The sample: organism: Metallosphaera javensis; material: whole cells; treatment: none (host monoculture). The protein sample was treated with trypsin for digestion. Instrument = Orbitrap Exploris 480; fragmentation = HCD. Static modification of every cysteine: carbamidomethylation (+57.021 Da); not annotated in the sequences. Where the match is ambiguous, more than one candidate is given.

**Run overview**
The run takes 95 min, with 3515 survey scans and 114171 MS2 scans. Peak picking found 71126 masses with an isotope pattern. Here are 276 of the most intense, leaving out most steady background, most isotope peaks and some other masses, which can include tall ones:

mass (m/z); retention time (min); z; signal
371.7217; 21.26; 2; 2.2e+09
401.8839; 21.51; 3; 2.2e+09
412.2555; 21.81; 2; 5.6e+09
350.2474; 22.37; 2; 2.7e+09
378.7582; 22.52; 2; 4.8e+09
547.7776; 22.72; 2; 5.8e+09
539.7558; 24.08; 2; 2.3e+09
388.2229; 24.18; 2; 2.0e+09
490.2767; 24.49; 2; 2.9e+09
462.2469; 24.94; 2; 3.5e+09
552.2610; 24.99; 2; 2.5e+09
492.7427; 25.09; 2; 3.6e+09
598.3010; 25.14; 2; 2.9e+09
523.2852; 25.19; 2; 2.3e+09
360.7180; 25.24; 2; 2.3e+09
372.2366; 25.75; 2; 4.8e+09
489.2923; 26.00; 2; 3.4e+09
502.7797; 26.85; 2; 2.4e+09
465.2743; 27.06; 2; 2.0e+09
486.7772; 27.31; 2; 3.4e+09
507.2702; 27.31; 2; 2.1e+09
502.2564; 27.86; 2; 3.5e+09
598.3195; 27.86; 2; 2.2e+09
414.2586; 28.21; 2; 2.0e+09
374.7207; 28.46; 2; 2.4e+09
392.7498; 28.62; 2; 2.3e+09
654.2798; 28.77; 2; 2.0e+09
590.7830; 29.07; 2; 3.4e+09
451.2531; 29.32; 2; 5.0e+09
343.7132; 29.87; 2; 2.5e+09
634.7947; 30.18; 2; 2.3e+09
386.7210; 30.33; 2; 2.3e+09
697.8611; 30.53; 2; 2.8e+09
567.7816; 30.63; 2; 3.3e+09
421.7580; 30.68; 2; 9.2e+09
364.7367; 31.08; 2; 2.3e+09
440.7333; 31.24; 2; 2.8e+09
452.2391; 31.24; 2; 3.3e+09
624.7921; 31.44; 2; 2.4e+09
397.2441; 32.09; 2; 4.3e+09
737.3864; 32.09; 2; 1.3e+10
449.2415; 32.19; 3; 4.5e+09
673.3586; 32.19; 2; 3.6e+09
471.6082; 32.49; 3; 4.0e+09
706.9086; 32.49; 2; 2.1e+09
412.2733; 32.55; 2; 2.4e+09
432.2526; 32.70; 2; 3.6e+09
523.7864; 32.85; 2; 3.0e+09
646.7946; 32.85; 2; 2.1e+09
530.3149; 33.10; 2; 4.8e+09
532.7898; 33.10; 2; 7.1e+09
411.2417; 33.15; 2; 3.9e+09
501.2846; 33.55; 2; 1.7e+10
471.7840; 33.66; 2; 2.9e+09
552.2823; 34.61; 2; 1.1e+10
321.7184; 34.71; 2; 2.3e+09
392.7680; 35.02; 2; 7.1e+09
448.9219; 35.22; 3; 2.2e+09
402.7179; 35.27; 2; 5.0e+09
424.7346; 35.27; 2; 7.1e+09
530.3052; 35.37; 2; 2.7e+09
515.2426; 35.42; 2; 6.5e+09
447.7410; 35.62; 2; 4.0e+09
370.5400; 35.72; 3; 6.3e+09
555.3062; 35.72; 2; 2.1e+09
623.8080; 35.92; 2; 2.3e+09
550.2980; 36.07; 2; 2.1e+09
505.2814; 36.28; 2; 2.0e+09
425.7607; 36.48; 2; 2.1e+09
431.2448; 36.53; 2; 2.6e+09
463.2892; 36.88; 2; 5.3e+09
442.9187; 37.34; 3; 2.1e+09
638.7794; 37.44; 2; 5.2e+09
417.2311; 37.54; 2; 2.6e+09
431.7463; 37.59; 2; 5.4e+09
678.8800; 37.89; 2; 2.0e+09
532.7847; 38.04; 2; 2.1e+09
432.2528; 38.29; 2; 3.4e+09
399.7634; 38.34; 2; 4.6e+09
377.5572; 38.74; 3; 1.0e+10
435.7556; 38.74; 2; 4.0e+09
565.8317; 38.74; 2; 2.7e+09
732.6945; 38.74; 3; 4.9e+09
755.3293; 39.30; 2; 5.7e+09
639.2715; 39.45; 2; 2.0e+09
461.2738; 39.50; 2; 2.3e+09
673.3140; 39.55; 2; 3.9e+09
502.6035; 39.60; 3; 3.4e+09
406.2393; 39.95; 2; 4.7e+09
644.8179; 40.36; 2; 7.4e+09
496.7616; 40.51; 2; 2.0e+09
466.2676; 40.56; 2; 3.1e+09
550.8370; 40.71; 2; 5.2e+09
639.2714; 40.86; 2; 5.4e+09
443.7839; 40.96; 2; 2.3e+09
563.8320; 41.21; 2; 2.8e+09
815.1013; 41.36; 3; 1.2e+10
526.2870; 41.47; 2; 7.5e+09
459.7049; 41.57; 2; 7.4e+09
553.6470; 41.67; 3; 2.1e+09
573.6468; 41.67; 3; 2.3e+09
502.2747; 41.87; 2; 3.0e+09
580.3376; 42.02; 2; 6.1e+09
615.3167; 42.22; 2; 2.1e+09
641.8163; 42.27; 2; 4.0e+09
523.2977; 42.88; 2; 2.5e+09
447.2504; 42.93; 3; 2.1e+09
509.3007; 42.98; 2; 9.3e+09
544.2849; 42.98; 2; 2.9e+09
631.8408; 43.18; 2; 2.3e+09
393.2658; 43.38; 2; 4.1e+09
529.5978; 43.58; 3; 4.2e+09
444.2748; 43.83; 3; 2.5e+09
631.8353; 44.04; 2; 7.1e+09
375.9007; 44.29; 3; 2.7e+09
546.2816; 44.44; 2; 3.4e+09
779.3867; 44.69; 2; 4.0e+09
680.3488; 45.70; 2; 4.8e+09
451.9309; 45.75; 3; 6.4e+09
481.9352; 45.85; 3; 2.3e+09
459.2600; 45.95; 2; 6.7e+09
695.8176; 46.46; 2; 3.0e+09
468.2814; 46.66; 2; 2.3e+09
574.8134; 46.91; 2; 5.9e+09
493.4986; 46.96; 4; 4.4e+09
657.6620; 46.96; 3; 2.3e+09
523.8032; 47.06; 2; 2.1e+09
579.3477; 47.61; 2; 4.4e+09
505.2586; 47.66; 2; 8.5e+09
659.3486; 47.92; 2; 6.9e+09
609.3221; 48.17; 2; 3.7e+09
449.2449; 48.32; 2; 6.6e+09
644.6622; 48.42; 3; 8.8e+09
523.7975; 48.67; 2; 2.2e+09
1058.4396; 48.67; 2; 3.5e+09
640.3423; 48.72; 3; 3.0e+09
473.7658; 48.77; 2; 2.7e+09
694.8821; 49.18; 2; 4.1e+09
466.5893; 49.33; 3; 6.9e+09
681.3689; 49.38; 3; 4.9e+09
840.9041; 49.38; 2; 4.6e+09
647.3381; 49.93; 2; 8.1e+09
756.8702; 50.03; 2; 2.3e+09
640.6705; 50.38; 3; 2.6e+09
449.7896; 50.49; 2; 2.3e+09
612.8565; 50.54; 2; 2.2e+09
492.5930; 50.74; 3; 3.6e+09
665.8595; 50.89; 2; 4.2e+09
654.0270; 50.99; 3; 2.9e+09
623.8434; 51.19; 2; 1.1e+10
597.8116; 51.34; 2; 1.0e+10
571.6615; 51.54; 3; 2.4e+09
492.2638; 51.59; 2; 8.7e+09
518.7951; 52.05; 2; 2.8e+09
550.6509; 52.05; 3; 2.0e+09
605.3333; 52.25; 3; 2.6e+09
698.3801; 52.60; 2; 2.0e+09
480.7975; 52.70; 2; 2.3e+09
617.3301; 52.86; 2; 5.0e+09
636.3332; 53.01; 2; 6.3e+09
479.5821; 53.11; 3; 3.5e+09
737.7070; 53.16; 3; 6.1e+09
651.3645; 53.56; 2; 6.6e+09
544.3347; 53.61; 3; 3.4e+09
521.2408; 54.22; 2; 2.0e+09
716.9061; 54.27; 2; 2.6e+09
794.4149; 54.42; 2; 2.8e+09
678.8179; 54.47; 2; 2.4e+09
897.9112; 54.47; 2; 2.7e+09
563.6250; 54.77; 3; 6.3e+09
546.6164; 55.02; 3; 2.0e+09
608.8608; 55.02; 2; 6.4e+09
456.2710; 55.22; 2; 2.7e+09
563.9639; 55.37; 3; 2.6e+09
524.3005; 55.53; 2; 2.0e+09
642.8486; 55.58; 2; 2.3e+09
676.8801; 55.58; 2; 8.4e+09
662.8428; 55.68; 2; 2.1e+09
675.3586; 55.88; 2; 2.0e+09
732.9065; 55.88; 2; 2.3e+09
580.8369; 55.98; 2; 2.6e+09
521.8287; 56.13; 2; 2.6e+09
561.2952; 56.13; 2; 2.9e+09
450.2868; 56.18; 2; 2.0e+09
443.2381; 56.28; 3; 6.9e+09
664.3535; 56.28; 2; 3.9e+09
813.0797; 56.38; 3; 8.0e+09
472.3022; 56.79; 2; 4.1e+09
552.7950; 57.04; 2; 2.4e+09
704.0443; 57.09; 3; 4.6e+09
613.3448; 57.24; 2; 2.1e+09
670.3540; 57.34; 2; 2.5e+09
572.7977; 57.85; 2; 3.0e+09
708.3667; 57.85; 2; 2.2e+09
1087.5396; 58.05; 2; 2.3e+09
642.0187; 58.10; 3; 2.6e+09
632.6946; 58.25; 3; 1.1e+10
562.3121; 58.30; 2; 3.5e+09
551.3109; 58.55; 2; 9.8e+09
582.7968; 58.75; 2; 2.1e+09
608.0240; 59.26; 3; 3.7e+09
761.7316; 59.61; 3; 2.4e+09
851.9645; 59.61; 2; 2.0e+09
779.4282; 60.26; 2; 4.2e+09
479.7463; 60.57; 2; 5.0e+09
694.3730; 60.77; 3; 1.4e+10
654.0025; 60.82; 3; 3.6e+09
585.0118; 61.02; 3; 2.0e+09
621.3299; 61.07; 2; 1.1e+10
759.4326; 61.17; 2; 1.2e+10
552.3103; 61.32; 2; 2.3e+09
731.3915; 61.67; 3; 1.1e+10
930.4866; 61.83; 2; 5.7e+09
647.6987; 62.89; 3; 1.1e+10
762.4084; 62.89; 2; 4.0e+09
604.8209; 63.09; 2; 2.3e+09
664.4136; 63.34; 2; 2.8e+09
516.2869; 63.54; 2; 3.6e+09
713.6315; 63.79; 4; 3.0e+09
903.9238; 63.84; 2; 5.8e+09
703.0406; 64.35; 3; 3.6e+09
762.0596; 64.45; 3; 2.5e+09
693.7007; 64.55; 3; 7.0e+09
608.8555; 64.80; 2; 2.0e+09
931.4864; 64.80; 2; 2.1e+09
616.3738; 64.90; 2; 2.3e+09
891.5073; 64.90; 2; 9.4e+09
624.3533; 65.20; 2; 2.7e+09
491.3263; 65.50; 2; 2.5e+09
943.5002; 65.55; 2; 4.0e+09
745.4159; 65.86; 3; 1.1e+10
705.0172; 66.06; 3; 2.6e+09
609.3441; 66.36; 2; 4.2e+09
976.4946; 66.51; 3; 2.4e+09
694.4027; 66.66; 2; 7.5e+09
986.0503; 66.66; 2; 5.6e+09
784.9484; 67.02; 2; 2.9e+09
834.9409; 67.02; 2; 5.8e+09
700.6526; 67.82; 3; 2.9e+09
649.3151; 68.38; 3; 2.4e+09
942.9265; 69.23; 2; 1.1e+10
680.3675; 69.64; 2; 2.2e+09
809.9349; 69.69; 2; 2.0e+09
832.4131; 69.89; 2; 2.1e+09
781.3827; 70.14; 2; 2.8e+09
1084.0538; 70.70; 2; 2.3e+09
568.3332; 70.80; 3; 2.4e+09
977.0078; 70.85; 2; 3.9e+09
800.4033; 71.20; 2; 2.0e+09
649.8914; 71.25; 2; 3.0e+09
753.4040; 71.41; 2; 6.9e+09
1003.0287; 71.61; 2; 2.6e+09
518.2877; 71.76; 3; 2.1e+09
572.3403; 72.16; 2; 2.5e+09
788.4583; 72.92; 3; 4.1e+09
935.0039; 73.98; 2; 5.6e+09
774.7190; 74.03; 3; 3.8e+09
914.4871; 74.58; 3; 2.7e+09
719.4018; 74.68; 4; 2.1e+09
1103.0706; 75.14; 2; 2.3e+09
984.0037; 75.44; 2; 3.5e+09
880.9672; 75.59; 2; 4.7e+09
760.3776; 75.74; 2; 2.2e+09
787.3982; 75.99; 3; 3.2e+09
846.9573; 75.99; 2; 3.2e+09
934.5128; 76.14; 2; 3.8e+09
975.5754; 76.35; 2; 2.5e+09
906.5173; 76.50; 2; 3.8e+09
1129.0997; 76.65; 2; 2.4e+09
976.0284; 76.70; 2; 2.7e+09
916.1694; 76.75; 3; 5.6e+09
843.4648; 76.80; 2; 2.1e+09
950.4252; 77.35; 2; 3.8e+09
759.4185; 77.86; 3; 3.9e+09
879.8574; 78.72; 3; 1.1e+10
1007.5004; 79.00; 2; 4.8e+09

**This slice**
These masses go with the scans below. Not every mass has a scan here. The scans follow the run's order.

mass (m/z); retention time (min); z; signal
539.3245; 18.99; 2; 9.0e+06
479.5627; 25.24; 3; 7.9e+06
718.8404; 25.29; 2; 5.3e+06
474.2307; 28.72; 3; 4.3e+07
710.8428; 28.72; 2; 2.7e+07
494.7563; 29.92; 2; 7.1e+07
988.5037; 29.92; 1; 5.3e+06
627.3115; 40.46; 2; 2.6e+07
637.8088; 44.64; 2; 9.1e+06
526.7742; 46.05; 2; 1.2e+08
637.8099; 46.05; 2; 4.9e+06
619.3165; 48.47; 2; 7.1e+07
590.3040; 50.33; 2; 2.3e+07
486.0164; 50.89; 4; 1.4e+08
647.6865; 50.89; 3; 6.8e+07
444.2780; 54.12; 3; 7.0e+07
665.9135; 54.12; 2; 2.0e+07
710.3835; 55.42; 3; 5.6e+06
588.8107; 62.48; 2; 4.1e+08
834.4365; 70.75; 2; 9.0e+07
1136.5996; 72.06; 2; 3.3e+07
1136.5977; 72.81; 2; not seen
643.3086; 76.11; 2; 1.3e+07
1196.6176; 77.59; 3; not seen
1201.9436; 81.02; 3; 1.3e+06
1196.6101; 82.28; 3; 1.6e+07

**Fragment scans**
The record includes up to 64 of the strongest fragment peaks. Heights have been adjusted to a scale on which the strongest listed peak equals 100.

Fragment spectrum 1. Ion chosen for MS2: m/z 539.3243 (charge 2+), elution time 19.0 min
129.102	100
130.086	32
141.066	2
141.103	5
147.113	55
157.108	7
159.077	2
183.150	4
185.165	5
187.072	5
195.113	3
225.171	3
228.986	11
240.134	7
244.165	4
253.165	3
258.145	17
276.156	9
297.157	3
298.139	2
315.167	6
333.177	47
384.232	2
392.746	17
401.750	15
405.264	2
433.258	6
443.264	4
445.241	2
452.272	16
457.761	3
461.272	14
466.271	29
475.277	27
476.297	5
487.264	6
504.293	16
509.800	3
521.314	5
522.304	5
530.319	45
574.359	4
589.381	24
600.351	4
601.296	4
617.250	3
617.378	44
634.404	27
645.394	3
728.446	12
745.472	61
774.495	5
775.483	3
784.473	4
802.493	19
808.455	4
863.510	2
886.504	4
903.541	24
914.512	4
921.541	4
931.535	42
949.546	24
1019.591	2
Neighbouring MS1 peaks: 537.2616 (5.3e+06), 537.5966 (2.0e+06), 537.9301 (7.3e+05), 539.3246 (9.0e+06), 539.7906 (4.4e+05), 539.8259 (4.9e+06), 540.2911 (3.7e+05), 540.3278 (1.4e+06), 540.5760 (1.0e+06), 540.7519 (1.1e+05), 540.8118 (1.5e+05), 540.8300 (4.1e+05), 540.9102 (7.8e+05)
Peptide matches: not identified

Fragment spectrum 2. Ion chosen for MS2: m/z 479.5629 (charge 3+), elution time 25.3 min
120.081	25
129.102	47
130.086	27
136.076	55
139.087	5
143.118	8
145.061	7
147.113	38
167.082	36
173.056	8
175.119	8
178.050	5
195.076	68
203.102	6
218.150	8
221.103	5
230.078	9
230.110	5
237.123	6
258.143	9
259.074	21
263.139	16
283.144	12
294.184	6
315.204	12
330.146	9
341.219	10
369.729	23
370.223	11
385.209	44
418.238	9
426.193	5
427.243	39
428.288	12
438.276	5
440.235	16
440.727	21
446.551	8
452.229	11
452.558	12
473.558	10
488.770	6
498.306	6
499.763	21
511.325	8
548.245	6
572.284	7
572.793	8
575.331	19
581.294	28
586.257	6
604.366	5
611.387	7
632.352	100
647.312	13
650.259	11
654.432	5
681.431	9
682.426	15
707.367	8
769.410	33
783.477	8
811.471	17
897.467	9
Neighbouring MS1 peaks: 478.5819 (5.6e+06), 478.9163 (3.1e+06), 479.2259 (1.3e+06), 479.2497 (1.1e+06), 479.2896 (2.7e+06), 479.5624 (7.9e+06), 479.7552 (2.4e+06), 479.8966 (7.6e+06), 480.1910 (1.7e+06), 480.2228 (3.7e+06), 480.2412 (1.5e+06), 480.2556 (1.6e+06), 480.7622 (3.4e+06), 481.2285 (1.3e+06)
Peptide matches:
* QM(+15.99)YTQHGGVRPF | 0.99
Ion assignments: 120.081 -> imm(F); 136.076 -> imm(Y); 259.074 -> b2-NH3; 263.139 -> y2; 370.223 -> GGVR internal; 385.209 -> y7 2+; 440.727 -> y8-NH3 2+; 473.558 -> precursor-H2O 3+; 499.763 -> y9 2+; 572.284 -> y10-H2O 2+; 575.331 -> y5; 581.294 -> y10 2+; 632.352 -> y6; 650.259 -> b5-H2O; 769.410 -> y7; 897.467 -> y8

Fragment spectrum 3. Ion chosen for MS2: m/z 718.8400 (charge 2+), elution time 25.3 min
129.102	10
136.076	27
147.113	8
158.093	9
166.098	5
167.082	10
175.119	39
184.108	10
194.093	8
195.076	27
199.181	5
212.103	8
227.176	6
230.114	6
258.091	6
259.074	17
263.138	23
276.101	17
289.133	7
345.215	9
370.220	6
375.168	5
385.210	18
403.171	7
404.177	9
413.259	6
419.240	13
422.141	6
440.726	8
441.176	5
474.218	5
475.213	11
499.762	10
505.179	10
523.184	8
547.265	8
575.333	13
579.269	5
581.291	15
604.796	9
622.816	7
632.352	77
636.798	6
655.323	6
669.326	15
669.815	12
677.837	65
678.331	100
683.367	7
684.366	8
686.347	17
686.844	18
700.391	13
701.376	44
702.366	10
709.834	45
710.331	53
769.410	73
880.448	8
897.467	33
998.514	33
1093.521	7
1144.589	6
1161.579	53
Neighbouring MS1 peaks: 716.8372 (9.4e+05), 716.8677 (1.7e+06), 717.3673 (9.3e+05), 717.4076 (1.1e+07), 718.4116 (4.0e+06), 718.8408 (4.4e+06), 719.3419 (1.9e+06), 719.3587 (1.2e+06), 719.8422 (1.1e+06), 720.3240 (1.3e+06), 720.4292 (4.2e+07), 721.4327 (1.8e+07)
The same neutral mass as scan 2, in a different charge state and at about the same time. Recurring here: scan 2's y2, y5, y6, y7, y7 2+, y8, y9 2+ and y10 2+.
Peptide matches:
* QM(+15.99)YTQHGGVRPF | 0.99
Ion assignments: 136.076 -> imm(Y); 212.103 -> b2-CH4SO; 230.114 -> TQ internal; 258.091 -> b2-H2O; 259.074 -> b2-NH3; 263.138 -> y2; 276.101 -> b2; 370.220 -> GGVR internal; 375.168 -> b3-CH4SO; 385.210 -> y7 2+; 403.171 -> b6 2+; 419.240 -> y3; 422.141 -> b3-NH3; 440.726 -> y8-NH3 2+; 499.762 -> y9 2+; 523.184 -> b4-NH3; 575.333 -> y5; 579.269 -> b10-NH3 2+; 581.291 -> y10 2+; 632.352 -> y6; 686.844 -> precursor-CH4SO 2+; 709.834 -> precursor-H2O 2+; 710.331 -> precursor-NH3 2+; 769.410 -> y7; 880.448 -> y8-NH3; 897.467 -> y8; 998.514 -> y9; 1161.579 -> y10

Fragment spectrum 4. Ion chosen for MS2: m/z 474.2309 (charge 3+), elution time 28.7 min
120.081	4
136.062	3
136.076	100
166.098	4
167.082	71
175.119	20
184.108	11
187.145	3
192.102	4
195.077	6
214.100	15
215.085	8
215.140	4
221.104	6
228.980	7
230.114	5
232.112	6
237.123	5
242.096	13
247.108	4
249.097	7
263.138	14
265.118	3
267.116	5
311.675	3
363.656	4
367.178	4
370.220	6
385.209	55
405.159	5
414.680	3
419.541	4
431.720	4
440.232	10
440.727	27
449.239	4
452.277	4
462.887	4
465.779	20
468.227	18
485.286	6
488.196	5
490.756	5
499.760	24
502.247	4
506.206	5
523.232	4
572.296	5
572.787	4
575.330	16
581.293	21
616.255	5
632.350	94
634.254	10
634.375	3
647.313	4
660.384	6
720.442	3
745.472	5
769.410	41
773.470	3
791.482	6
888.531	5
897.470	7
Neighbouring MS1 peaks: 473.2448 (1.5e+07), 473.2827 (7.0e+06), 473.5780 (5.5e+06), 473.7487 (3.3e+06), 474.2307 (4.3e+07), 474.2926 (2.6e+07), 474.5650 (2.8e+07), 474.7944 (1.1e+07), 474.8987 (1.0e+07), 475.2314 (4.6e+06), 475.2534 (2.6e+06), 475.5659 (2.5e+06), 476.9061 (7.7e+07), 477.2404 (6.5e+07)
Compared with scan 3, the neutral mass is about 15.99 Da lighter. Recurring here: that scan's y2, y5, y6, y7, y7 2+, y8, y9 2+ and y10 2+.
Peptide matches:
* QMYTQHGGVRPF | 0.99
Ion assignments: 120.081 -> imm(F); 136.076 -> imm(Y); 230.114 -> TQ internal; 232.112 -> a2; 237.123 -> YT-CO internal; 242.096 -> b2-H2O; 247.108 -> YT-H2O internal; 263.138 -> y2; 265.118 -> YT internal; 370.220 -> GGVR internal; 385.209 -> y7 2+; 405.159 -> b3-H2O; 414.680 -> b7-H2O 2+; 440.727 -> y8-NH3 2+; 449.239 -> y8 2+; 468.227 -> precursor-H2O 3+; 490.756 -> y9-H2O 2+; 499.760 -> y9 2+; 506.206 -> b4-H2O; 575.330 -> y5; 581.293 -> y10 2+; 632.350 -> y6; 769.410 -> y7; 897.470 -> y8

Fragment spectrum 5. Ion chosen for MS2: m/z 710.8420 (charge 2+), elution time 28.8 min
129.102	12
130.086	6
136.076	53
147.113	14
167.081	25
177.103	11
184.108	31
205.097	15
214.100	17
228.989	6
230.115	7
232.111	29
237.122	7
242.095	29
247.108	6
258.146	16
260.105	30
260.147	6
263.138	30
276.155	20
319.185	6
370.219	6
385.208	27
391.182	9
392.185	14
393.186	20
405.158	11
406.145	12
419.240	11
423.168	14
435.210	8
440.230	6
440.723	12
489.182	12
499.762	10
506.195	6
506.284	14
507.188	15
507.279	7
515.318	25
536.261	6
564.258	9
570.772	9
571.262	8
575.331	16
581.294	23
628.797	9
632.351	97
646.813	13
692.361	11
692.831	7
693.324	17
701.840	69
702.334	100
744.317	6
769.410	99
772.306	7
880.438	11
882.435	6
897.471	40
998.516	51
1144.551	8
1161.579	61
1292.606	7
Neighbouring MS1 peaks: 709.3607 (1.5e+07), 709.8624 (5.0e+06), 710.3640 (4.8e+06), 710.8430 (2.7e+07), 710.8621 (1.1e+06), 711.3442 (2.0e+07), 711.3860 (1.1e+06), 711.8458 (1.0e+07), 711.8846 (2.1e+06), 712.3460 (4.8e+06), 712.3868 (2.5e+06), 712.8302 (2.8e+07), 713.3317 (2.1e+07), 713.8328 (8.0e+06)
Same neutral mass as scan 4, in a different charge state and at about the same time. Recurring here: that scan's y2, y5, y6, y7, y7 2+, y8, y9 2+ and y10 2+.
Peptide matches:
* QMYTQHGGVRPF | 0.99
Ion assignments: 136.076 -> imm(Y); 230.115 -> TQ internal; 232.111 -> a2; 242.095 -> b2-H2O; 260.105 -> b2; 263.138 -> y2; 370.219 -> GGVR internal; 385.208 -> y7 2+; 405.158 -> b3-H2O; 406.145 -> b3-NH3; 419.240 -> y3; 423.168 -> b3; 440.723 -> y8-NH3 2+; 499.762 -> y9 2+; 507.188 -> b4-NH3; 570.772 -> b10-H2O 2+; 571.262 -> b10-NH3 2+; 575.331 -> y5; 581.294 -> y10 2+; 632.351 -> y6; 646.813 -> y11 2+; 701.840 -> precursor-H2O 2+; 702.334 -> precursor-NH3 2+; 769.410 -> y7; 772.306 -> b6-NH3; 880.438 -> y8-NH3; 897.471 -> y8; 998.516 -> y9; 1144.551 -> y10-NH3; 1161.579 -> y10

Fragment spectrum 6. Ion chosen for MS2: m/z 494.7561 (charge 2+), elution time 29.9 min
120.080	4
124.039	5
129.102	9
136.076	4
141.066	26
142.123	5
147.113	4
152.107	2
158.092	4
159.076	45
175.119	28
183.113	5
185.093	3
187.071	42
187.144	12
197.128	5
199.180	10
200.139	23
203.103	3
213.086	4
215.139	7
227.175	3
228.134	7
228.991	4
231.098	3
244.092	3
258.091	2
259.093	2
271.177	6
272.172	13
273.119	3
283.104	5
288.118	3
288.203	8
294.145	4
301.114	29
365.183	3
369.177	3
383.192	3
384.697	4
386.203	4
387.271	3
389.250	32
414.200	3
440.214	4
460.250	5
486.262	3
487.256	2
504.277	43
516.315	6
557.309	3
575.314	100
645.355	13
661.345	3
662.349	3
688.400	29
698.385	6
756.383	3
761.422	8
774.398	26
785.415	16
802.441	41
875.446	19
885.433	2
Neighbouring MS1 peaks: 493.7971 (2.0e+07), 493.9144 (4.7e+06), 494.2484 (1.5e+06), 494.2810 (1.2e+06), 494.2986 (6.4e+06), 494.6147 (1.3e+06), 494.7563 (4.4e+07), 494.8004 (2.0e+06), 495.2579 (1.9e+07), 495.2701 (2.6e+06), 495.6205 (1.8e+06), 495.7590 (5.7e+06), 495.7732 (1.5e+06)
Peptide matches:
* GENLADTIR | 0.99
Ion assignments: 158.092 -> y1-NH3; 159.076 -> a2; 175.119 -> y1; 187.071 -> b2; 187.144 -> TI-CO internal; 197.128 -> TI-H2O internal; 200.139 -> NL-CO internal; 215.139 -> TI internal; 228.134 -> NL internal; 244.092 -> EN internal; 271.177 -> y2-NH3; 273.119 -> a3; 283.104 -> b3-H2O; 288.118 -> ADT internal; 288.203 -> y2; 301.114 -> b3; 386.203 -> a4; 389.250 -> y3; 414.200 -> b4; 486.262 -> y4-H2O; 487.256 -> y4-NH3; 504.277 -> y4; 557.309 -> y5-H2O; 575.314 -> y5; 688.400 -> y6; 785.415 -> y7-NH3; 802.441 -> y7

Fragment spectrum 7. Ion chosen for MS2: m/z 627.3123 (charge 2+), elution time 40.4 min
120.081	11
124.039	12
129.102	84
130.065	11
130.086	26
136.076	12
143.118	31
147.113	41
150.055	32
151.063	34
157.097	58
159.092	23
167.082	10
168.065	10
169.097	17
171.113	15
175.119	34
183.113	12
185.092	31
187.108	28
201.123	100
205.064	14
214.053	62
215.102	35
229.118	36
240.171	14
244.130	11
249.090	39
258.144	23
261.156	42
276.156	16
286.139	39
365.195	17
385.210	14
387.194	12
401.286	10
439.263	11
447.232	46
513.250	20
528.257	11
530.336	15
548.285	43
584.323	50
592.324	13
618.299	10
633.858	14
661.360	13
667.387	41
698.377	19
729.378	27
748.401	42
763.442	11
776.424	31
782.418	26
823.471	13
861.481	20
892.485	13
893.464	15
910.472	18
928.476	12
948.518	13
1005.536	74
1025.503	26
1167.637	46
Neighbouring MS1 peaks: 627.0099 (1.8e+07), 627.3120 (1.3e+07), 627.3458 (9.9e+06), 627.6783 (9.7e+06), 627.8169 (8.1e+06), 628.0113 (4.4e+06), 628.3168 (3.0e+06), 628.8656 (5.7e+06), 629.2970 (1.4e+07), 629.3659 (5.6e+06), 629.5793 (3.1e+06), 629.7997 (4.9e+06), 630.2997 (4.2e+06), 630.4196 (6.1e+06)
Peptide matches:
* TM(+15.99)GSLSITWNK | 0.99
Ion assignments: 129.102 -> y1-H2O; 130.086 -> y1-NH3; 147.113 -> y1; 159.092 -> imm(W); 185.092 -> b2-CH4SO; 244.130 -> y2-NH3; 249.090 -> b2; 258.144 -> GSL internal; 261.156 -> y2; 447.232 -> y3; 548.285 -> y4; 618.299 -> precursor-H2O 2+; 661.360 -> y5; 748.401 -> y6; 861.481 -> y7; 948.518 -> y8; 1005.536 -> y9

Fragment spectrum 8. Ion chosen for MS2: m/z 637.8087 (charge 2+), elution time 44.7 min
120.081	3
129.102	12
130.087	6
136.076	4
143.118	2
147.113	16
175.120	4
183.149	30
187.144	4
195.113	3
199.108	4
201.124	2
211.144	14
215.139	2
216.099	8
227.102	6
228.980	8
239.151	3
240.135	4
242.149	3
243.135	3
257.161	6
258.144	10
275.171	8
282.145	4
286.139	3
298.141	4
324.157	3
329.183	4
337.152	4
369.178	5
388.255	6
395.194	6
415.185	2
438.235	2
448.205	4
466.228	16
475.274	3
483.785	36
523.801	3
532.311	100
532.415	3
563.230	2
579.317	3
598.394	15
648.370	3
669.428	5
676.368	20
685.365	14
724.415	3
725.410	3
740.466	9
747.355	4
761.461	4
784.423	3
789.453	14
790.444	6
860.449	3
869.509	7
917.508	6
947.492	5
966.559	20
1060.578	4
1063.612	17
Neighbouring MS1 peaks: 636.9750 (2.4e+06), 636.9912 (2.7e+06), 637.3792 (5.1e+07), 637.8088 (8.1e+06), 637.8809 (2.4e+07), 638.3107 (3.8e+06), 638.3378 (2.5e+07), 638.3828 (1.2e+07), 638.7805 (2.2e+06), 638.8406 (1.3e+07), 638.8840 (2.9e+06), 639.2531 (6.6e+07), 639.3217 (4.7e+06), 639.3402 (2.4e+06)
Peptide matches:
* GDLEIAVEDGEK | 0.70
Ion assignments: 129.102 -> y1-H2O; 130.087 -> y1-NH3; 147.113 -> y1; 258.144 -> a3; 286.139 -> b3; 415.185 -> b4; 448.205 -> y4; 747.355 -> y7; 860.449 -> y8

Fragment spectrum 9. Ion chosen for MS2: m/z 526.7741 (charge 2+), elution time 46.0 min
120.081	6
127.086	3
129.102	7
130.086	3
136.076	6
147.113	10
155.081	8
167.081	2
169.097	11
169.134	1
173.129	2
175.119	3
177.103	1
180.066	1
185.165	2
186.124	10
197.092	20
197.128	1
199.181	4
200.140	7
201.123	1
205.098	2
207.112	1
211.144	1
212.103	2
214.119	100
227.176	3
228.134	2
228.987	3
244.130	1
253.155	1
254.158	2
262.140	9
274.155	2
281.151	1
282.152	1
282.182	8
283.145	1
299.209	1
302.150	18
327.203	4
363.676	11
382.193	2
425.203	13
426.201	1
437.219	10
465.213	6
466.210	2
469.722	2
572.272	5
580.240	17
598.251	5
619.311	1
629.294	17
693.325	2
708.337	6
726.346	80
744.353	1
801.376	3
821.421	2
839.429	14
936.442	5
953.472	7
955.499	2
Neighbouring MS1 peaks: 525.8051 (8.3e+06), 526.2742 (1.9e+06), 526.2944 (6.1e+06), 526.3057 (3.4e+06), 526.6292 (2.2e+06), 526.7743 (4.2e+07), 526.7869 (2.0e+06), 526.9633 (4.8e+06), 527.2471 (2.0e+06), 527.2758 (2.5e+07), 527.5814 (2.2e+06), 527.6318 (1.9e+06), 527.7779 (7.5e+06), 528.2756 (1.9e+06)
Peptide matches:
* VNLPGFYDK | 0.99
Ion assignments: 120.081 -> imm(F); 127.086 -> PG-CO internal; 129.102 -> y1-H2O; 130.086 -> y1-NH3; 136.076 -> imm(Y); 147.113 -> y1; 155.081 -> PG internal; 177.103 -> GF-CO internal; 186.124 -> a2; 197.092 -> b2-NH3; 200.140 -> NL-CO internal; 205.098 -> GF internal; 211.144 -> LP internal; 214.119 -> b2; 228.134 -> NL internal; 244.130 -> y2-H2O; 262.140 -> y2; 299.209 -> a3; 302.150 -> PGF internal; 327.203 -> b3; 363.676 -> y6 2+; 425.203 -> y3; 465.213 -> PGFY internal; 572.272 -> y4; 580.240 -> PGFYD internal; 629.294 -> y5; 708.337 -> y6-H2O; 726.346 -> y6; 821.421 -> y7-H2O; 839.429 -> y7; 936.442 -> y8-NH3; 953.472 -> y8

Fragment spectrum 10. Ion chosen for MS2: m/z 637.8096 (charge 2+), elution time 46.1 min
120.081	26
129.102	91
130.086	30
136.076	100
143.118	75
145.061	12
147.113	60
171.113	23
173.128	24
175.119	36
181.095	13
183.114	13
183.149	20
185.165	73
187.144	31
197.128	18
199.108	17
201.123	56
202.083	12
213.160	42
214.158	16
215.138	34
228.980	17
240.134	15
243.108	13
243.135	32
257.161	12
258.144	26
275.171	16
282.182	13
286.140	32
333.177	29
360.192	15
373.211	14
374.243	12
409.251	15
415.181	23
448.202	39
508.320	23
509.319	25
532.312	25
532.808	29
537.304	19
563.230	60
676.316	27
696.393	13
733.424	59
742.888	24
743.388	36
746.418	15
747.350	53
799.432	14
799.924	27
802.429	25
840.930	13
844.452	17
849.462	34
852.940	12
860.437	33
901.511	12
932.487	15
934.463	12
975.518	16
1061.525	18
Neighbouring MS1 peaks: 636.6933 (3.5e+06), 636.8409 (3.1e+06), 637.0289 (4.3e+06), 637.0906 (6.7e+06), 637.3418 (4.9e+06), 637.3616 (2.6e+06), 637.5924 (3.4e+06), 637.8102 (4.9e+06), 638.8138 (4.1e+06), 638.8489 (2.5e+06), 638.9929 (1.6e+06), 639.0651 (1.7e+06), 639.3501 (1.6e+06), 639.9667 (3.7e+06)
Peptide matches:
* GDLEIAVEDGEK | 0.98
Ion assignments: 129.102 -> y1-H2O; 130.086 -> y1-NH3; 145.061 -> a2; 147.113 -> y1; 258.144 -> a3; 286.140 -> b3; 333.177 -> y3; 415.181 -> b4; 448.202 -> y4; 676.316 -> y6; 747.350 -> y7; 860.437 -> y8

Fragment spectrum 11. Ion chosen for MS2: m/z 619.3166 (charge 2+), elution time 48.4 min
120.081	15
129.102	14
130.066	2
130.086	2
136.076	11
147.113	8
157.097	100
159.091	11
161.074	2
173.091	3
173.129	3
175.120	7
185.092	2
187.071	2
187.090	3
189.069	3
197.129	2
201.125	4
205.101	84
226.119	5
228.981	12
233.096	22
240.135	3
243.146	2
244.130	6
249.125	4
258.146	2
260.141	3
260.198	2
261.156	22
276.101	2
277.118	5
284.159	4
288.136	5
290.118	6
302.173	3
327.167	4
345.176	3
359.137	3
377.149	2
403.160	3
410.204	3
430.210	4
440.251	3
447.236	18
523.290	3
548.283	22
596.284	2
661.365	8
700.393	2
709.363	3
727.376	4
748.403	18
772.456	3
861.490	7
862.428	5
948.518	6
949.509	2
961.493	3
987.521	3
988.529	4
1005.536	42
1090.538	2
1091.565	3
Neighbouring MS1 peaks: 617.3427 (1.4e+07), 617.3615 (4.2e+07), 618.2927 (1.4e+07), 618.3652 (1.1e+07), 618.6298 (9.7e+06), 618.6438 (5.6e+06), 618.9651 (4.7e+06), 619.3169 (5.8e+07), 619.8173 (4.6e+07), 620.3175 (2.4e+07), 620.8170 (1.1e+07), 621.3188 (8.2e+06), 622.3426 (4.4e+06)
Against scan 7, the neutral mass is about 15.99 Da lighter. Recurring here: scan 7's y2, y3, y4, y5, y6, y7, y8 and y9. Shifted by that mass: scan 7's b2 to 233.096.
Peptide matches:
* TMGSLSITWNK | 0.99
Ion assignments: 129.102 -> y1-H2O; 130.086 -> y1-NH3; 147.113 -> y1; 159.091 -> imm(W); 161.074 -> MG-CO internal; 173.129 -> SL-CO internal; 189.069 -> MG internal; 201.125 -> SL internal; 205.101 -> a2; 233.096 -> b2; 240.135 -> GSL-H2O internal; 243.146 -> y2-H2O; 244.130 -> y2-NH3; 258.146 -> GSL internal; 260.141 -> TW-CO internal; 261.156 -> y2; 276.101 -> MGS internal; 284.159 -> SIT-H2O internal; 288.136 -> TW internal; 290.118 -> b3; 302.173 -> SIT internal; 345.176 -> GSLS internal; 359.137 -> b4-H2O; 377.149 -> b4; 430.210 -> y3-NH3; 447.236 -> y3; 548.283 -> y4; 661.365 -> y5; 748.403 -> y6; 861.490 -> y7; 948.518 -> y8; 987.521 -> y9-H2O; 988.529 -> y9-H2O isotope; 1005.536 -> y9

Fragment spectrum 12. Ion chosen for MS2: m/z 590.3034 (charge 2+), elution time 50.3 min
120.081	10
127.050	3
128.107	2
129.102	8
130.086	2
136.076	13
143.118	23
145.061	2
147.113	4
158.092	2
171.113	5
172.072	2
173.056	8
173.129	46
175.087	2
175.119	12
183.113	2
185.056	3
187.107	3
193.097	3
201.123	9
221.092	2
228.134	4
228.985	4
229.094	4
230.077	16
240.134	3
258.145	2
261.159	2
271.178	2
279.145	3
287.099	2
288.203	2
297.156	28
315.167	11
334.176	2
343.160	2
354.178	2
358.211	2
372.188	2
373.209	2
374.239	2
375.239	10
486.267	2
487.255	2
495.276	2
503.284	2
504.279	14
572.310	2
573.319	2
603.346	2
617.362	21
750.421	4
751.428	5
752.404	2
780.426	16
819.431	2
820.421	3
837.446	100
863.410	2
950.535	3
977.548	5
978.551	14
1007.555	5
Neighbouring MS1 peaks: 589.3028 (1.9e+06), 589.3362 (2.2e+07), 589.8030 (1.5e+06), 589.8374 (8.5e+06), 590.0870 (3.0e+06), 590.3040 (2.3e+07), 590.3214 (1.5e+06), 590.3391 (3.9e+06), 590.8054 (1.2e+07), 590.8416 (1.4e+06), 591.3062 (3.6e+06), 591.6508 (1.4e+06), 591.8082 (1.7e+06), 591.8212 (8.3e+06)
Peptide matches:
* GDGIGYLESIR | 0.99
Ion assignments: 136.076 -> imm(Y); 143.118 -> GI-CO internal; 145.061 -> a2; 158.092 -> y1-NH3; 171.113 -> GI internal; 173.056 -> b2; 175.119 -> y1; 193.097 -> GY-CO internal; 221.092 -> GY internal; 228.134 -> GIG internal; 230.077 -> b3; 271.178 -> y2-NH3; 288.203 -> y2; 334.176 -> IGY internal; 343.160 -> b4; 358.211 -> y3-NH3; 375.239 -> y3; 486.267 -> y4-H2O; 487.255 -> y4-NH3; 495.276 -> y9-H2O 2+; 504.279 -> y4; 617.362 -> y5; 780.426 -> y6; 819.431 -> y7-H2O; 820.421 -> y7-NH3; 837.446 -> y7; 950.535 -> y8; 1007.555 -> y9
Probable second peptide in the scan: TVGGIFVENLK (2+), giving 147.113 -> y1; 201.123 -> b2; 258.145 -> b3; 315.167 -> b4; 374.239 -> y3; 503.284 -> y4

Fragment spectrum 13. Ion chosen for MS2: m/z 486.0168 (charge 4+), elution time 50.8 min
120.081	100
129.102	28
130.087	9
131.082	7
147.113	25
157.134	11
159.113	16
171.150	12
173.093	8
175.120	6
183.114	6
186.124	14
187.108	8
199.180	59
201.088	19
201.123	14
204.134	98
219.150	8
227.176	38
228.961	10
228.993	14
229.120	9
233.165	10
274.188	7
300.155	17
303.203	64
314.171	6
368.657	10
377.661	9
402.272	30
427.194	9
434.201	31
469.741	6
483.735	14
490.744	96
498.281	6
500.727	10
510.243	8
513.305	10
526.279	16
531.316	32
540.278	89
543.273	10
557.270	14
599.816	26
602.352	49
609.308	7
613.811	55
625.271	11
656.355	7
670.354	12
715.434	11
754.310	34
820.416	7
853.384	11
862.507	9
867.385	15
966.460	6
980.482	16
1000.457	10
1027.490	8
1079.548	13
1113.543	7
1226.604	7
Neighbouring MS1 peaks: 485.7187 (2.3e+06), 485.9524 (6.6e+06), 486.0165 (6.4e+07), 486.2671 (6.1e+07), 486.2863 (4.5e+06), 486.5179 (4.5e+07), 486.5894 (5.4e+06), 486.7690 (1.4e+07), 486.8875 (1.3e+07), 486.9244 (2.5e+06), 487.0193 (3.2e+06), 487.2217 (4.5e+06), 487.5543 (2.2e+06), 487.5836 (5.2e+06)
Peptide matches:
* ILEDTRHDVFLAEVVGK | 0.99
Ion assignments: 120.081 -> imm(F); 129.102 -> y1-H2O; 130.087 -> y1-NH3; 147.113 -> y1; 173.093 -> AE-CO internal; 186.124 -> y2-H2O; 187.108 -> y2-NH3; 199.180 -> a2; 201.088 -> AE internal; 201.123 -> EV-CO internal; 204.134 -> y2; 227.176 -> b2; 229.120 -> EV internal; 300.155 -> AEV internal; 303.203 -> y3; 314.171 -> LAE internal; 402.272 -> y4; 490.744 -> b8 2+; 510.243 -> DTRH internal; 513.305 -> y5-H2O; 531.316 -> y5; 540.278 -> b9 2+; 602.352 -> y6; 613.811 -> b10 2+; 670.354 -> b11 2+; 715.434 -> y7; 862.507 -> y8; 980.482 -> b8; 1079.548 -> b9

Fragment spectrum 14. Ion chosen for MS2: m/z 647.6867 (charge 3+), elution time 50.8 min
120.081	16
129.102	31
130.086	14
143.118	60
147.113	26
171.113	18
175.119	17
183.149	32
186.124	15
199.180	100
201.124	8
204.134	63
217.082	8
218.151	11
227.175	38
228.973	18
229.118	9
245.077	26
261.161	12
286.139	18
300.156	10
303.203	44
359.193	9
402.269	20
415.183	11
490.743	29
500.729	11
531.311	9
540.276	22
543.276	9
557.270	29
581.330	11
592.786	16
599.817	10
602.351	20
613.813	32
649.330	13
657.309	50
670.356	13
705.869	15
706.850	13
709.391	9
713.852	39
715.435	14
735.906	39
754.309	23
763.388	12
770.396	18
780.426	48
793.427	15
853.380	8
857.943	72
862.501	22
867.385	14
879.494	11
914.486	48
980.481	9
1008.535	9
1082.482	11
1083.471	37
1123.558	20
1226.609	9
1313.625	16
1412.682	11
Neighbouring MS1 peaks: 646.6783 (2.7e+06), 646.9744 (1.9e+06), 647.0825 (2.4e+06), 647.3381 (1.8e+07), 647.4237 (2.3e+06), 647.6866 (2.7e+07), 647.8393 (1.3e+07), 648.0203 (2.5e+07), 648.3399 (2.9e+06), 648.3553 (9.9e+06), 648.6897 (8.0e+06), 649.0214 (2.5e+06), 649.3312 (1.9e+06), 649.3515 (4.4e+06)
The same neutral mass as scan 13, at another charge and at about the same time. Shared peaks include scan 13's y1, y2, y3, y4, y5, y6, y7 and y8.
Peptide matches:
* ILEDTRHDVFLAEVVGK | 0.99
Ion assignments: 120.081 -> imm(F); 129.102 -> y1-H2O; 130.086 -> y1-NH3; 147.113 -> y1; 186.124 -> y2-H2O; 199.180 -> a2; 201.124 -> EV-CO internal; 204.134 -> y2; 217.082 -> DT internal; 227.175 -> b2; 229.118 -> EV internal; 245.077 -> ED internal; 261.161 -> FL internal; 300.156 -> AEV internal; 303.203 -> y3; 402.269 -> y4; 490.743 -> b8 2+; 531.311 -> y5; 540.276 -> b9 2+; 602.351 -> y6; 613.813 -> b10 2+; 670.356 -> b11 2+; 705.869 -> b12 2+; 715.435 -> y7; 735.906 -> y13 2+; 770.396 -> b13 2+; 793.427 -> y14 2+; 857.943 -> y15 2+; 862.501 -> y8; 914.486 -> y16 2+; 980.481 -> b8; 1226.609 -> b10
Probable second peptide in the scan: GIDEVAQSYLAK (2+), giving 171.113 -> b2; 218.151 -> y2; 286.139 -> b3; 415.183 -> b4; 581.330 -> y5; 709.391 -> y6; 780.426 -> y7; 879.494 -> y8; 1008.535 -> y9; 1123.558 -> y10

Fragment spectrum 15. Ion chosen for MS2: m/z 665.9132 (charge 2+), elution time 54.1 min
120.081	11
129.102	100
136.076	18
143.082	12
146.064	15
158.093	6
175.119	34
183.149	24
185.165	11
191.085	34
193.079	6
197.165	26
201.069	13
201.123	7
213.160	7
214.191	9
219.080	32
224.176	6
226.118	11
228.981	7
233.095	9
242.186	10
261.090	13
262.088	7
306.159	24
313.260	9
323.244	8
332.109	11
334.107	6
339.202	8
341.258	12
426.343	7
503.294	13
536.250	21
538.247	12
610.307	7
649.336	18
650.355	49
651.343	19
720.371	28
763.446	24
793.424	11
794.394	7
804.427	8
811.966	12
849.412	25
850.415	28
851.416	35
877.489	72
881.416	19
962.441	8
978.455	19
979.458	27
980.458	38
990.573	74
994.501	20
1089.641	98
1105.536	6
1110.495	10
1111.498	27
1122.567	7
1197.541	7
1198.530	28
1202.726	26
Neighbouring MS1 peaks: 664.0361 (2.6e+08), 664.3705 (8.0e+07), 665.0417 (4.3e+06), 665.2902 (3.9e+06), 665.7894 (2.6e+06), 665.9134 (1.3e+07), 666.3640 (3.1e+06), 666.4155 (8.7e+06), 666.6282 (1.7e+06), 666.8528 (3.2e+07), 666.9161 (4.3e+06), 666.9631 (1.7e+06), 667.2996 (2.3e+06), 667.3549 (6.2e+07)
Peptide matches:
* KIVINIFGGITR | 0.99
Ion assignments: 120.081 -> imm(F); 158.093 -> y1-NH3; 175.119 -> y1; 214.191 -> a2; 224.176 -> b2-H2O; 242.186 -> b2; 313.260 -> a3; 323.244 -> b3-H2O; 341.258 -> b3; 503.294 -> y5; 763.446 -> y7; 877.489 -> y8; 990.573 -> y9; 1089.641 -> y10; 1202.726 -> y11

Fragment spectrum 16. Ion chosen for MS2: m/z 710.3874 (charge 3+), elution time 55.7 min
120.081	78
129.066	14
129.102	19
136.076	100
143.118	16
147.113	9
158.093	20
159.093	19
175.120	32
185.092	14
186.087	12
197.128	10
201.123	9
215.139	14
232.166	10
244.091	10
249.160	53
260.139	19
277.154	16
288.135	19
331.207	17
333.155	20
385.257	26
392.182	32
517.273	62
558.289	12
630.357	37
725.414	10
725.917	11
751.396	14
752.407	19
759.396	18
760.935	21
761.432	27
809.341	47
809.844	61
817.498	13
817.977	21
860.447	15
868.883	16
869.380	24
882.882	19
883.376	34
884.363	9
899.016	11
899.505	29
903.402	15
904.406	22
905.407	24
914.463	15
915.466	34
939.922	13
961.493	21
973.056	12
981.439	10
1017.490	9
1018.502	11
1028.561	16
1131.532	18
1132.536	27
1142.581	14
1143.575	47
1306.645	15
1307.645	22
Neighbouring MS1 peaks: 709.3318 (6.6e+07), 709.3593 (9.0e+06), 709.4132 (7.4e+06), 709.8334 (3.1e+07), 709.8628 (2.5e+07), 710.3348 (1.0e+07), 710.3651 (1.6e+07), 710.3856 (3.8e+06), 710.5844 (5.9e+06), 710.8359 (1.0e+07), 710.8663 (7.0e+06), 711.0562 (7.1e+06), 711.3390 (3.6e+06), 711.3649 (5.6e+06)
Peptide matches:
* NAFYIASTGRPGPVVVDIPR | 0.90
Ion assignments: 120.081 -> imm(F); 136.076 -> imm(Y); 158.093 -> a2; 175.120 -> y1; 186.087 -> b2; 333.155 -> b3; 385.257 -> y3; 725.414 -> y14 2+; 725.917 -> y14 2+ isotope; 752.407 -> y15-NH3 2+; 760.935 -> y15 2+; 761.432 -> y15 2+ isotope; 899.016 -> y17 2+

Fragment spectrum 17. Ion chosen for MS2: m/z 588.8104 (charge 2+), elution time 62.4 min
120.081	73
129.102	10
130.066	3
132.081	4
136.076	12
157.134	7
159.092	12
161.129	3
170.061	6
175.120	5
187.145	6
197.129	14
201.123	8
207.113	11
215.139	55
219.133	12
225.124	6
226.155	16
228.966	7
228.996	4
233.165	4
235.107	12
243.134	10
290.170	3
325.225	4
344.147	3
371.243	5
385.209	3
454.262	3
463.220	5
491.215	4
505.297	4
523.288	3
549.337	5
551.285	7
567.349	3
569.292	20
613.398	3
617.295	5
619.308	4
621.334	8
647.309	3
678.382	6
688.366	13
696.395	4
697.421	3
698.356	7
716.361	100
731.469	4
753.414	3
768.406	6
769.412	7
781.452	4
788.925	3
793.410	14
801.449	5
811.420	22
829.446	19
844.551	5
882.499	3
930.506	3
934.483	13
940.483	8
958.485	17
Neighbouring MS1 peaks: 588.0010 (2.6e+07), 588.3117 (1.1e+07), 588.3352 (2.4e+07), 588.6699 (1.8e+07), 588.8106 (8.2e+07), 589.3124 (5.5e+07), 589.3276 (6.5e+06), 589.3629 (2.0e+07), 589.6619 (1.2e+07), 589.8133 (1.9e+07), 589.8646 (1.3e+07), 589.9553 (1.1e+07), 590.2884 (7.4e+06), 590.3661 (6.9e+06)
Peptide matches:
* ELPKVEDFLS | 0.80
Ion assignments: 120.081 -> imm(F); 201.123 -> y2-H2O; 215.139 -> a2; 219.133 -> y2; 225.124 -> b2-H2O; 243.134 -> b2; 325.225 -> PKV internal; 344.147 -> VED internal; 454.262 -> PKVE internal; 463.220 -> y4-H2O; 491.215 -> VEDF internal; 549.337 -> b5-H2O; 567.349 -> b5; 569.292 -> PKVED internal; 678.382 -> b6-H2O; 696.395 -> b6; 716.361 -> PKVEDF internal; 793.410 -> b7-H2O; 811.420 -> b7; 934.483 -> y8; 940.483 -> b8-H2O; 958.485 -> b8

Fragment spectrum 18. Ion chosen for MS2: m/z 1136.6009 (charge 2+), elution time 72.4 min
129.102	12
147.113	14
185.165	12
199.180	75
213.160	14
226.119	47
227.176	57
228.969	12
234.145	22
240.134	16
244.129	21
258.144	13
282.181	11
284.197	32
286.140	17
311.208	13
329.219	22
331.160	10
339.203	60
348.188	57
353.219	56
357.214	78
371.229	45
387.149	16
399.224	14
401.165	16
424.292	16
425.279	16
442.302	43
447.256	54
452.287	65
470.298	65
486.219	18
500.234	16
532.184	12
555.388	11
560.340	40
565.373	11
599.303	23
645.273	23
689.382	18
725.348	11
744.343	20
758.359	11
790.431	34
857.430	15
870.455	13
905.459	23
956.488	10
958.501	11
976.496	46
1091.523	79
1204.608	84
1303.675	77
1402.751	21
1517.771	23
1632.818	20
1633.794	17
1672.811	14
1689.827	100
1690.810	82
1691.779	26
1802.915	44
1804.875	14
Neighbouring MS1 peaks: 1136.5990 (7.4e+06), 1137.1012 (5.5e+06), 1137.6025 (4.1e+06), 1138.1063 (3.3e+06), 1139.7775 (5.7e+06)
Peptide matches:
* IIGSVIGDDVVIDADTEIVNSK | 0.99
Ion assignments: 129.102 -> y1-H2O; 147.113 -> y1; 185.165 -> VI-CO internal; 199.180 -> a2; 213.160 -> VI internal; 226.119 -> GSV-H2O internal; 227.176 -> b2; 234.145 -> y2; 240.134 -> IGS-H2O internal; 244.129 -> GSV internal; 258.144 -> IGS internal; 284.197 -> b3; 286.140 -> IGD internal; 331.160 -> y3-NH3; 348.188 -> y3; 353.219 -> b4-H2O; 357.214 -> IGSV internal; 371.229 -> b4; 387.149 -> GDDV internal; 399.224 -> VIDA internal; 401.165 -> IGDD internal; 442.302 -> a5; 447.256 -> y4; 452.287 -> b5-H2O; 470.298 -> b5; 560.340 -> y5; 565.373 -> b6-H2O; 689.382 -> y6; 790.431 -> y7; 870.455 -> b9; 905.459 -> y8; 976.496 -> y9; 1091.523 -> y10; 1204.608 -> y11; 1303.675 -> y12; 1402.751 -> y13; 1517.771 -> y14; 1689.827 -> y16; 1802.915 -> y17

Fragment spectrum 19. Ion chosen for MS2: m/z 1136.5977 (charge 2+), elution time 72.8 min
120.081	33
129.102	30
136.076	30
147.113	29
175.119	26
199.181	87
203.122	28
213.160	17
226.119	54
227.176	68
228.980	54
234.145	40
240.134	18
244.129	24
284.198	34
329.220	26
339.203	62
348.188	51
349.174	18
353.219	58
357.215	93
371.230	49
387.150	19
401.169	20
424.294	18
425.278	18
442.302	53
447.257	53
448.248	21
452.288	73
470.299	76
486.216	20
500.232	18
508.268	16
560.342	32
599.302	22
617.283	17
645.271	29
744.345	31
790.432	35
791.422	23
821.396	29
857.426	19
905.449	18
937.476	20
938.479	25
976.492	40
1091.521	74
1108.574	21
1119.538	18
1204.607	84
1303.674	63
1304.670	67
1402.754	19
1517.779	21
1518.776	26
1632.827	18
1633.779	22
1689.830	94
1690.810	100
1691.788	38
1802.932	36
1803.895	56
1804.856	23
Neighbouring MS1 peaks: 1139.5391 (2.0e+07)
The same precursor as scan 18 and at about the same time. Recurring here: that scan's y8, y9, y10, y11, y12, y13, y14 and y16.
Peptide matches:
* IIGSVIGDDVVIDADTEIVNSK | 0.99
Ion assignments: 129.102 -> y1-H2O; 147.113 -> y1; 199.181 -> a2; 213.160 -> VI internal; 226.119 -> GSV-H2O internal; 227.176 -> b2; 234.145 -> y2; 244.129 -> GSV internal; 284.198 -> b3; 348.188 -> y3; 353.219 -> b4-H2O; 357.215 -> IGSV internal; 371.230 -> b4; 387.150 -> GDDV internal; 401.169 -> IGDD internal; 442.302 -> a5; 447.257 -> y4; 452.288 -> b5-H2O; 470.299 -> b5; 560.342 -> y5; 790.432 -> y7; 905.449 -> y8; 976.492 -> y9; 1091.521 -> y10; 1204.607 -> y11; 1303.674 -> y12; 1304.670 -> y12 isotope; 1402.754 -> y13; 1517.779 -> y14; 1518.776 -> y14 isotope; 1689.830 -> y16

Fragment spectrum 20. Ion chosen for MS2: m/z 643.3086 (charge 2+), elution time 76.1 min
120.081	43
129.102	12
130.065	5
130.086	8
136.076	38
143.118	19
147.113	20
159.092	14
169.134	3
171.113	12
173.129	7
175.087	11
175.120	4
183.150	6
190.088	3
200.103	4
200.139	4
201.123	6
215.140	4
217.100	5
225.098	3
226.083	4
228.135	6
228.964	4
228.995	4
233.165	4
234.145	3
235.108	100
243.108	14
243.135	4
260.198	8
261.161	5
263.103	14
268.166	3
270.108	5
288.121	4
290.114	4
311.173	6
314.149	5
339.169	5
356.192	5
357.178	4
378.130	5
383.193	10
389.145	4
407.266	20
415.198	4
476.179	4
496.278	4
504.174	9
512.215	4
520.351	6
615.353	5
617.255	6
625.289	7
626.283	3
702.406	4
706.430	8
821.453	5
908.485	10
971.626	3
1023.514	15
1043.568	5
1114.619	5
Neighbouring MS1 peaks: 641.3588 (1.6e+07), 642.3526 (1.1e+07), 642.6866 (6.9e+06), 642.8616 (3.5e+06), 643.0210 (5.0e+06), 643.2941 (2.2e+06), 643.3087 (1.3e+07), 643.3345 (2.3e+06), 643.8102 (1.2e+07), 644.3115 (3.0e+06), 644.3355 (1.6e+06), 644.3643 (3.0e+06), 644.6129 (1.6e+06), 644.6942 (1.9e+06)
Peptide matches:
* DFDSDWIFLK | 0.99
Ion assignments: 120.081 -> imm(F); 129.102 -> y1-H2O; 130.086 -> y1-NH3; 147.113 -> y1; 159.092 -> imm(W); 233.165 -> IF-CO internal; 235.108 -> a2; 260.198 -> y2; 261.161 -> IF internal; 263.103 -> b2; 378.130 -> b3; 389.145 -> SDW internal; 407.266 -> y3; 415.198 -> DWI internal; 504.174 -> DSDW internal; 520.351 -> y4; 706.430 -> y5; 821.453 -> y6; 908.485 -> y7; 1023.514 -> y8

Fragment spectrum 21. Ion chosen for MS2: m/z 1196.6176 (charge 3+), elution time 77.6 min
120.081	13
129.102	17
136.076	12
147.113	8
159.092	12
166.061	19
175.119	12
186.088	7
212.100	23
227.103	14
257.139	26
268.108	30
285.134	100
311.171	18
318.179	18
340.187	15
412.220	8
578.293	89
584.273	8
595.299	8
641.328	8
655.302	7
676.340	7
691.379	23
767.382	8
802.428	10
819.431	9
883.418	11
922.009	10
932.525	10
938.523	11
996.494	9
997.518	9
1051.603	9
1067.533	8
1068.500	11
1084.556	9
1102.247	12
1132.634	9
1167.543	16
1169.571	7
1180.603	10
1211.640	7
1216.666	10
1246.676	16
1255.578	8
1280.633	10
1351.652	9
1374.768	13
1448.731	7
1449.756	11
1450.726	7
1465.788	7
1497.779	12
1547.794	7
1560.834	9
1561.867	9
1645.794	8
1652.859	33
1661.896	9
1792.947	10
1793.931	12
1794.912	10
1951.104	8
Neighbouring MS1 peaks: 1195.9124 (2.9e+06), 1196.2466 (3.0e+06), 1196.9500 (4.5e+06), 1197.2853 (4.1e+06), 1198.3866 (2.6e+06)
Peptide matches:
* FHPNVTQDEVIALSMIMTWKNSLLQLPYGGGK | 0.99
Ion assignments: 120.081 -> imm(F); 129.102 -> y1-H2O; 136.076 -> imm(Y); 147.113 -> y1; 159.092 -> imm(W); 257.139 -> a2; 285.134 -> b2; 311.171 -> PNV internal; 318.179 -> y4; 412.220 -> PNVT internal; 578.293 -> y6; 584.273 -> b10 2+; 595.299 -> b5; 655.302 -> PNVTQD internal; 676.340 -> b12 2+; 691.379 -> y7; 767.382 -> b14-H2O 2+; 819.431 -> y8; 932.525 -> y9; 1132.634 -> y11; 1167.543 -> b10; 1246.676 -> y12; 1280.633 -> b11; 1351.652 -> b12; 1374.768 -> y13; 1560.834 -> y14; 1661.896 -> y15; 1792.947 -> y16

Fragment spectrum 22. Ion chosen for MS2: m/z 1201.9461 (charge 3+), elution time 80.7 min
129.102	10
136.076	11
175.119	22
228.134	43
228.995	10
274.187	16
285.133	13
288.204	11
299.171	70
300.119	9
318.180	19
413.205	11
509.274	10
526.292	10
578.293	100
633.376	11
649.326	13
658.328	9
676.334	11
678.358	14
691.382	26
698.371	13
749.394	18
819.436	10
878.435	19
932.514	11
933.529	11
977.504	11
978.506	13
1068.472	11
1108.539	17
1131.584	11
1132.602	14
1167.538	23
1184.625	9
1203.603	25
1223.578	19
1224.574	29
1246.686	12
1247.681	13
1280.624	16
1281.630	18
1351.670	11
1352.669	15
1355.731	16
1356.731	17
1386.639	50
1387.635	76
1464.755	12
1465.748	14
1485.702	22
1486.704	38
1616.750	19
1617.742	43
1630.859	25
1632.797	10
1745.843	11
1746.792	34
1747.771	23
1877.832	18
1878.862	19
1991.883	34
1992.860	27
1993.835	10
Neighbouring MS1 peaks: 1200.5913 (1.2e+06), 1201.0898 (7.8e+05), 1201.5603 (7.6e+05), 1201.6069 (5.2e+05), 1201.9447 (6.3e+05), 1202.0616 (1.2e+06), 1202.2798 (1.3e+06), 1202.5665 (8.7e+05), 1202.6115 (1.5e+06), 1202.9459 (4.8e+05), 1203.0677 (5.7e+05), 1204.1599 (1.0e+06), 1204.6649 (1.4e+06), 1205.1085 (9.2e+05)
Compared with scan 21, this peptide measures about 15.99 Da heavier. Recurring here: scan 21's b12, b12 2+, y4, y6, y7, y8, y9 and y12.
Peptide matches:
* FHPNVTQDEVIALSMIM(+15.99)TWKNSLLQLPYGGGK | 0.50
* FHPNVTQDEVIALSM(+15.99)IMTWKNSLLQLPYGGGK | 0.35
Too few site-determining ions to place the modification firmly.
Ion assignments (first sequence): 129.102 -> y1-H2O; 136.076 -> imm(Y); 285.133 -> b2; 318.180 -> y4; 578.293 -> y6; 676.334 -> b12 2+; 691.382 -> y7; 819.436 -> y8; 932.514 -> y9; 1068.472 -> b9; 1167.538 -> b10; 1246.686 -> y12; 1247.681 -> y12 isotope; 1280.624 -> b11; 1281.630 -> b11 isotope; 1351.670 -> b12; 1352.669 -> b12 isotope; 1464.755 -> b13; 1465.748 -> b13 isotope

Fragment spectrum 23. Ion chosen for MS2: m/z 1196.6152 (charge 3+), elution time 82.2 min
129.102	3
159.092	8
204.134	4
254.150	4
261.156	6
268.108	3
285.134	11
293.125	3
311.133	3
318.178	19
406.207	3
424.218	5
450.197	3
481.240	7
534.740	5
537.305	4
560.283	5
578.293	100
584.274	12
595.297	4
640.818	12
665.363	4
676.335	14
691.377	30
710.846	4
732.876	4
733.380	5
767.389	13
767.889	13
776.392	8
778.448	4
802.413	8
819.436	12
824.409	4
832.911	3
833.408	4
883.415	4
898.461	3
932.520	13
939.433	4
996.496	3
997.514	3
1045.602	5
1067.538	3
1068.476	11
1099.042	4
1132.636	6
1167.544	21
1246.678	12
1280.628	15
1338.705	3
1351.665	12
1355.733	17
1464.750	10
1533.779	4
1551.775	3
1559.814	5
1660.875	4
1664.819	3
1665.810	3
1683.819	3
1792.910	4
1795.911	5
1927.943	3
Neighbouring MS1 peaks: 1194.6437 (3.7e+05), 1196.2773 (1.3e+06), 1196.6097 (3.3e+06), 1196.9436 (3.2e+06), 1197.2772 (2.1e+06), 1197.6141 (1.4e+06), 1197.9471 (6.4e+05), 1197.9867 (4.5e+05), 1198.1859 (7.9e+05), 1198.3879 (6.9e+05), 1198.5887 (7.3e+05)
The same precursor as scan 21, but 5 min later. Shared peaks include that scan's b12 2+, y4, y6, y7, y8, y9, y11 and y12.
Peptide matches:
* FHPNVTQDEVIALSMIMTWKNSLLQLPYGGGK | 0.99
Ion assignments: 129.102 -> y1-H2O; 159.092 -> imm(W); 204.134 -> y2; 261.156 -> y3; 285.134 -> b2; 318.178 -> y4; 481.240 -> y5; 534.740 -> b9 2+; 578.293 -> y6; 584.274 -> b10 2+; 595.297 -> b5; 640.818 -> b11 2+; 676.335 -> b12 2+; 691.377 -> y7; 732.876 -> b13 2+; 733.380 -> b13 2+ isotope; 767.389 -> b14-H2O 2+; 767.889 -> b14-H2O 2+ isotope; 776.392 -> b14 2+; 802.413 -> y8-NH3; 819.436 -> y8; 824.409 -> b7; 832.911 -> b15-H2O 2+; 833.408 -> b15-NH3 2+; 898.461 -> b16 2+; 932.520 -> y9; 939.433 -> b8; 1045.602 -> y10; 1068.476 -> b9; 1132.636 -> y11; 1167.544 -> b10; 1246.678 -> y12; 1280.628 -> b11; 1351.665 -> b12; 1464.750 -> b13; 1533.779 -> b14-H2O; 1551.775 -> b14; 1664.819 -> b15-H2O; 1665.810 -> b15-H2O isotope; 1795.911 -> b16

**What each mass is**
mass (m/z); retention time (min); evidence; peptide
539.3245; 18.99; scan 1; unknown
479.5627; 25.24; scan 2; QM(+15.99)YTQHGGVRPF
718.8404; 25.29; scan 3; QM(+15.99)YTQHGGVRPF
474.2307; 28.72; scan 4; QMYTQHGGVRPF
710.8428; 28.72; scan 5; QMYTQHGGVRPF
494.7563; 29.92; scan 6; GENLADTIR
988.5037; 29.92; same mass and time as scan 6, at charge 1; GENLADTIR
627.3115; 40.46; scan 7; TM(+15.99)GSLSITWNK
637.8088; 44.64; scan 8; GDLEIAVEDGEK (uncertain)
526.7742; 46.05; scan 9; VNLPGFYDK
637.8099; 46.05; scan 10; GDLEIAVEDGEK
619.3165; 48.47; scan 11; TMGSLSITWNK
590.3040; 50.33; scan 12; GDGIGYLESIR
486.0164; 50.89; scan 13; ILEDTRHDVFLAEVVGK
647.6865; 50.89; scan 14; ILEDTRHDVFLAEVVGK
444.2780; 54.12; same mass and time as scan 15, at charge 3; KIVINIFGGITR
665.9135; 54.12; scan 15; KIVINIFGGITR
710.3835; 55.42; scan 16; NAFYIASTGRPGPVVVDIPR
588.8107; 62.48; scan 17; ELPKVEDFLS (uncertain)
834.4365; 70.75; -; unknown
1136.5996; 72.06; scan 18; IIGSVIGDDVVIDADTEIVNSK
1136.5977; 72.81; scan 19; IIGSVIGDDVVIDADTEIVNSK
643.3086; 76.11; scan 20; DFDSDWIFLK
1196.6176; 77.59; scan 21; FHPNVTQDEVIALSMIMTWKNSLLQLPYGGGK
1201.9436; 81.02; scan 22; FHPNVTQDEVIALSMIM(+15.99)TWKNSLLQLPYGGGK (site uncertain)
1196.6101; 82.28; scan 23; FHPNVTQDEVIALSMIMTWKNSLLQLPYGGGK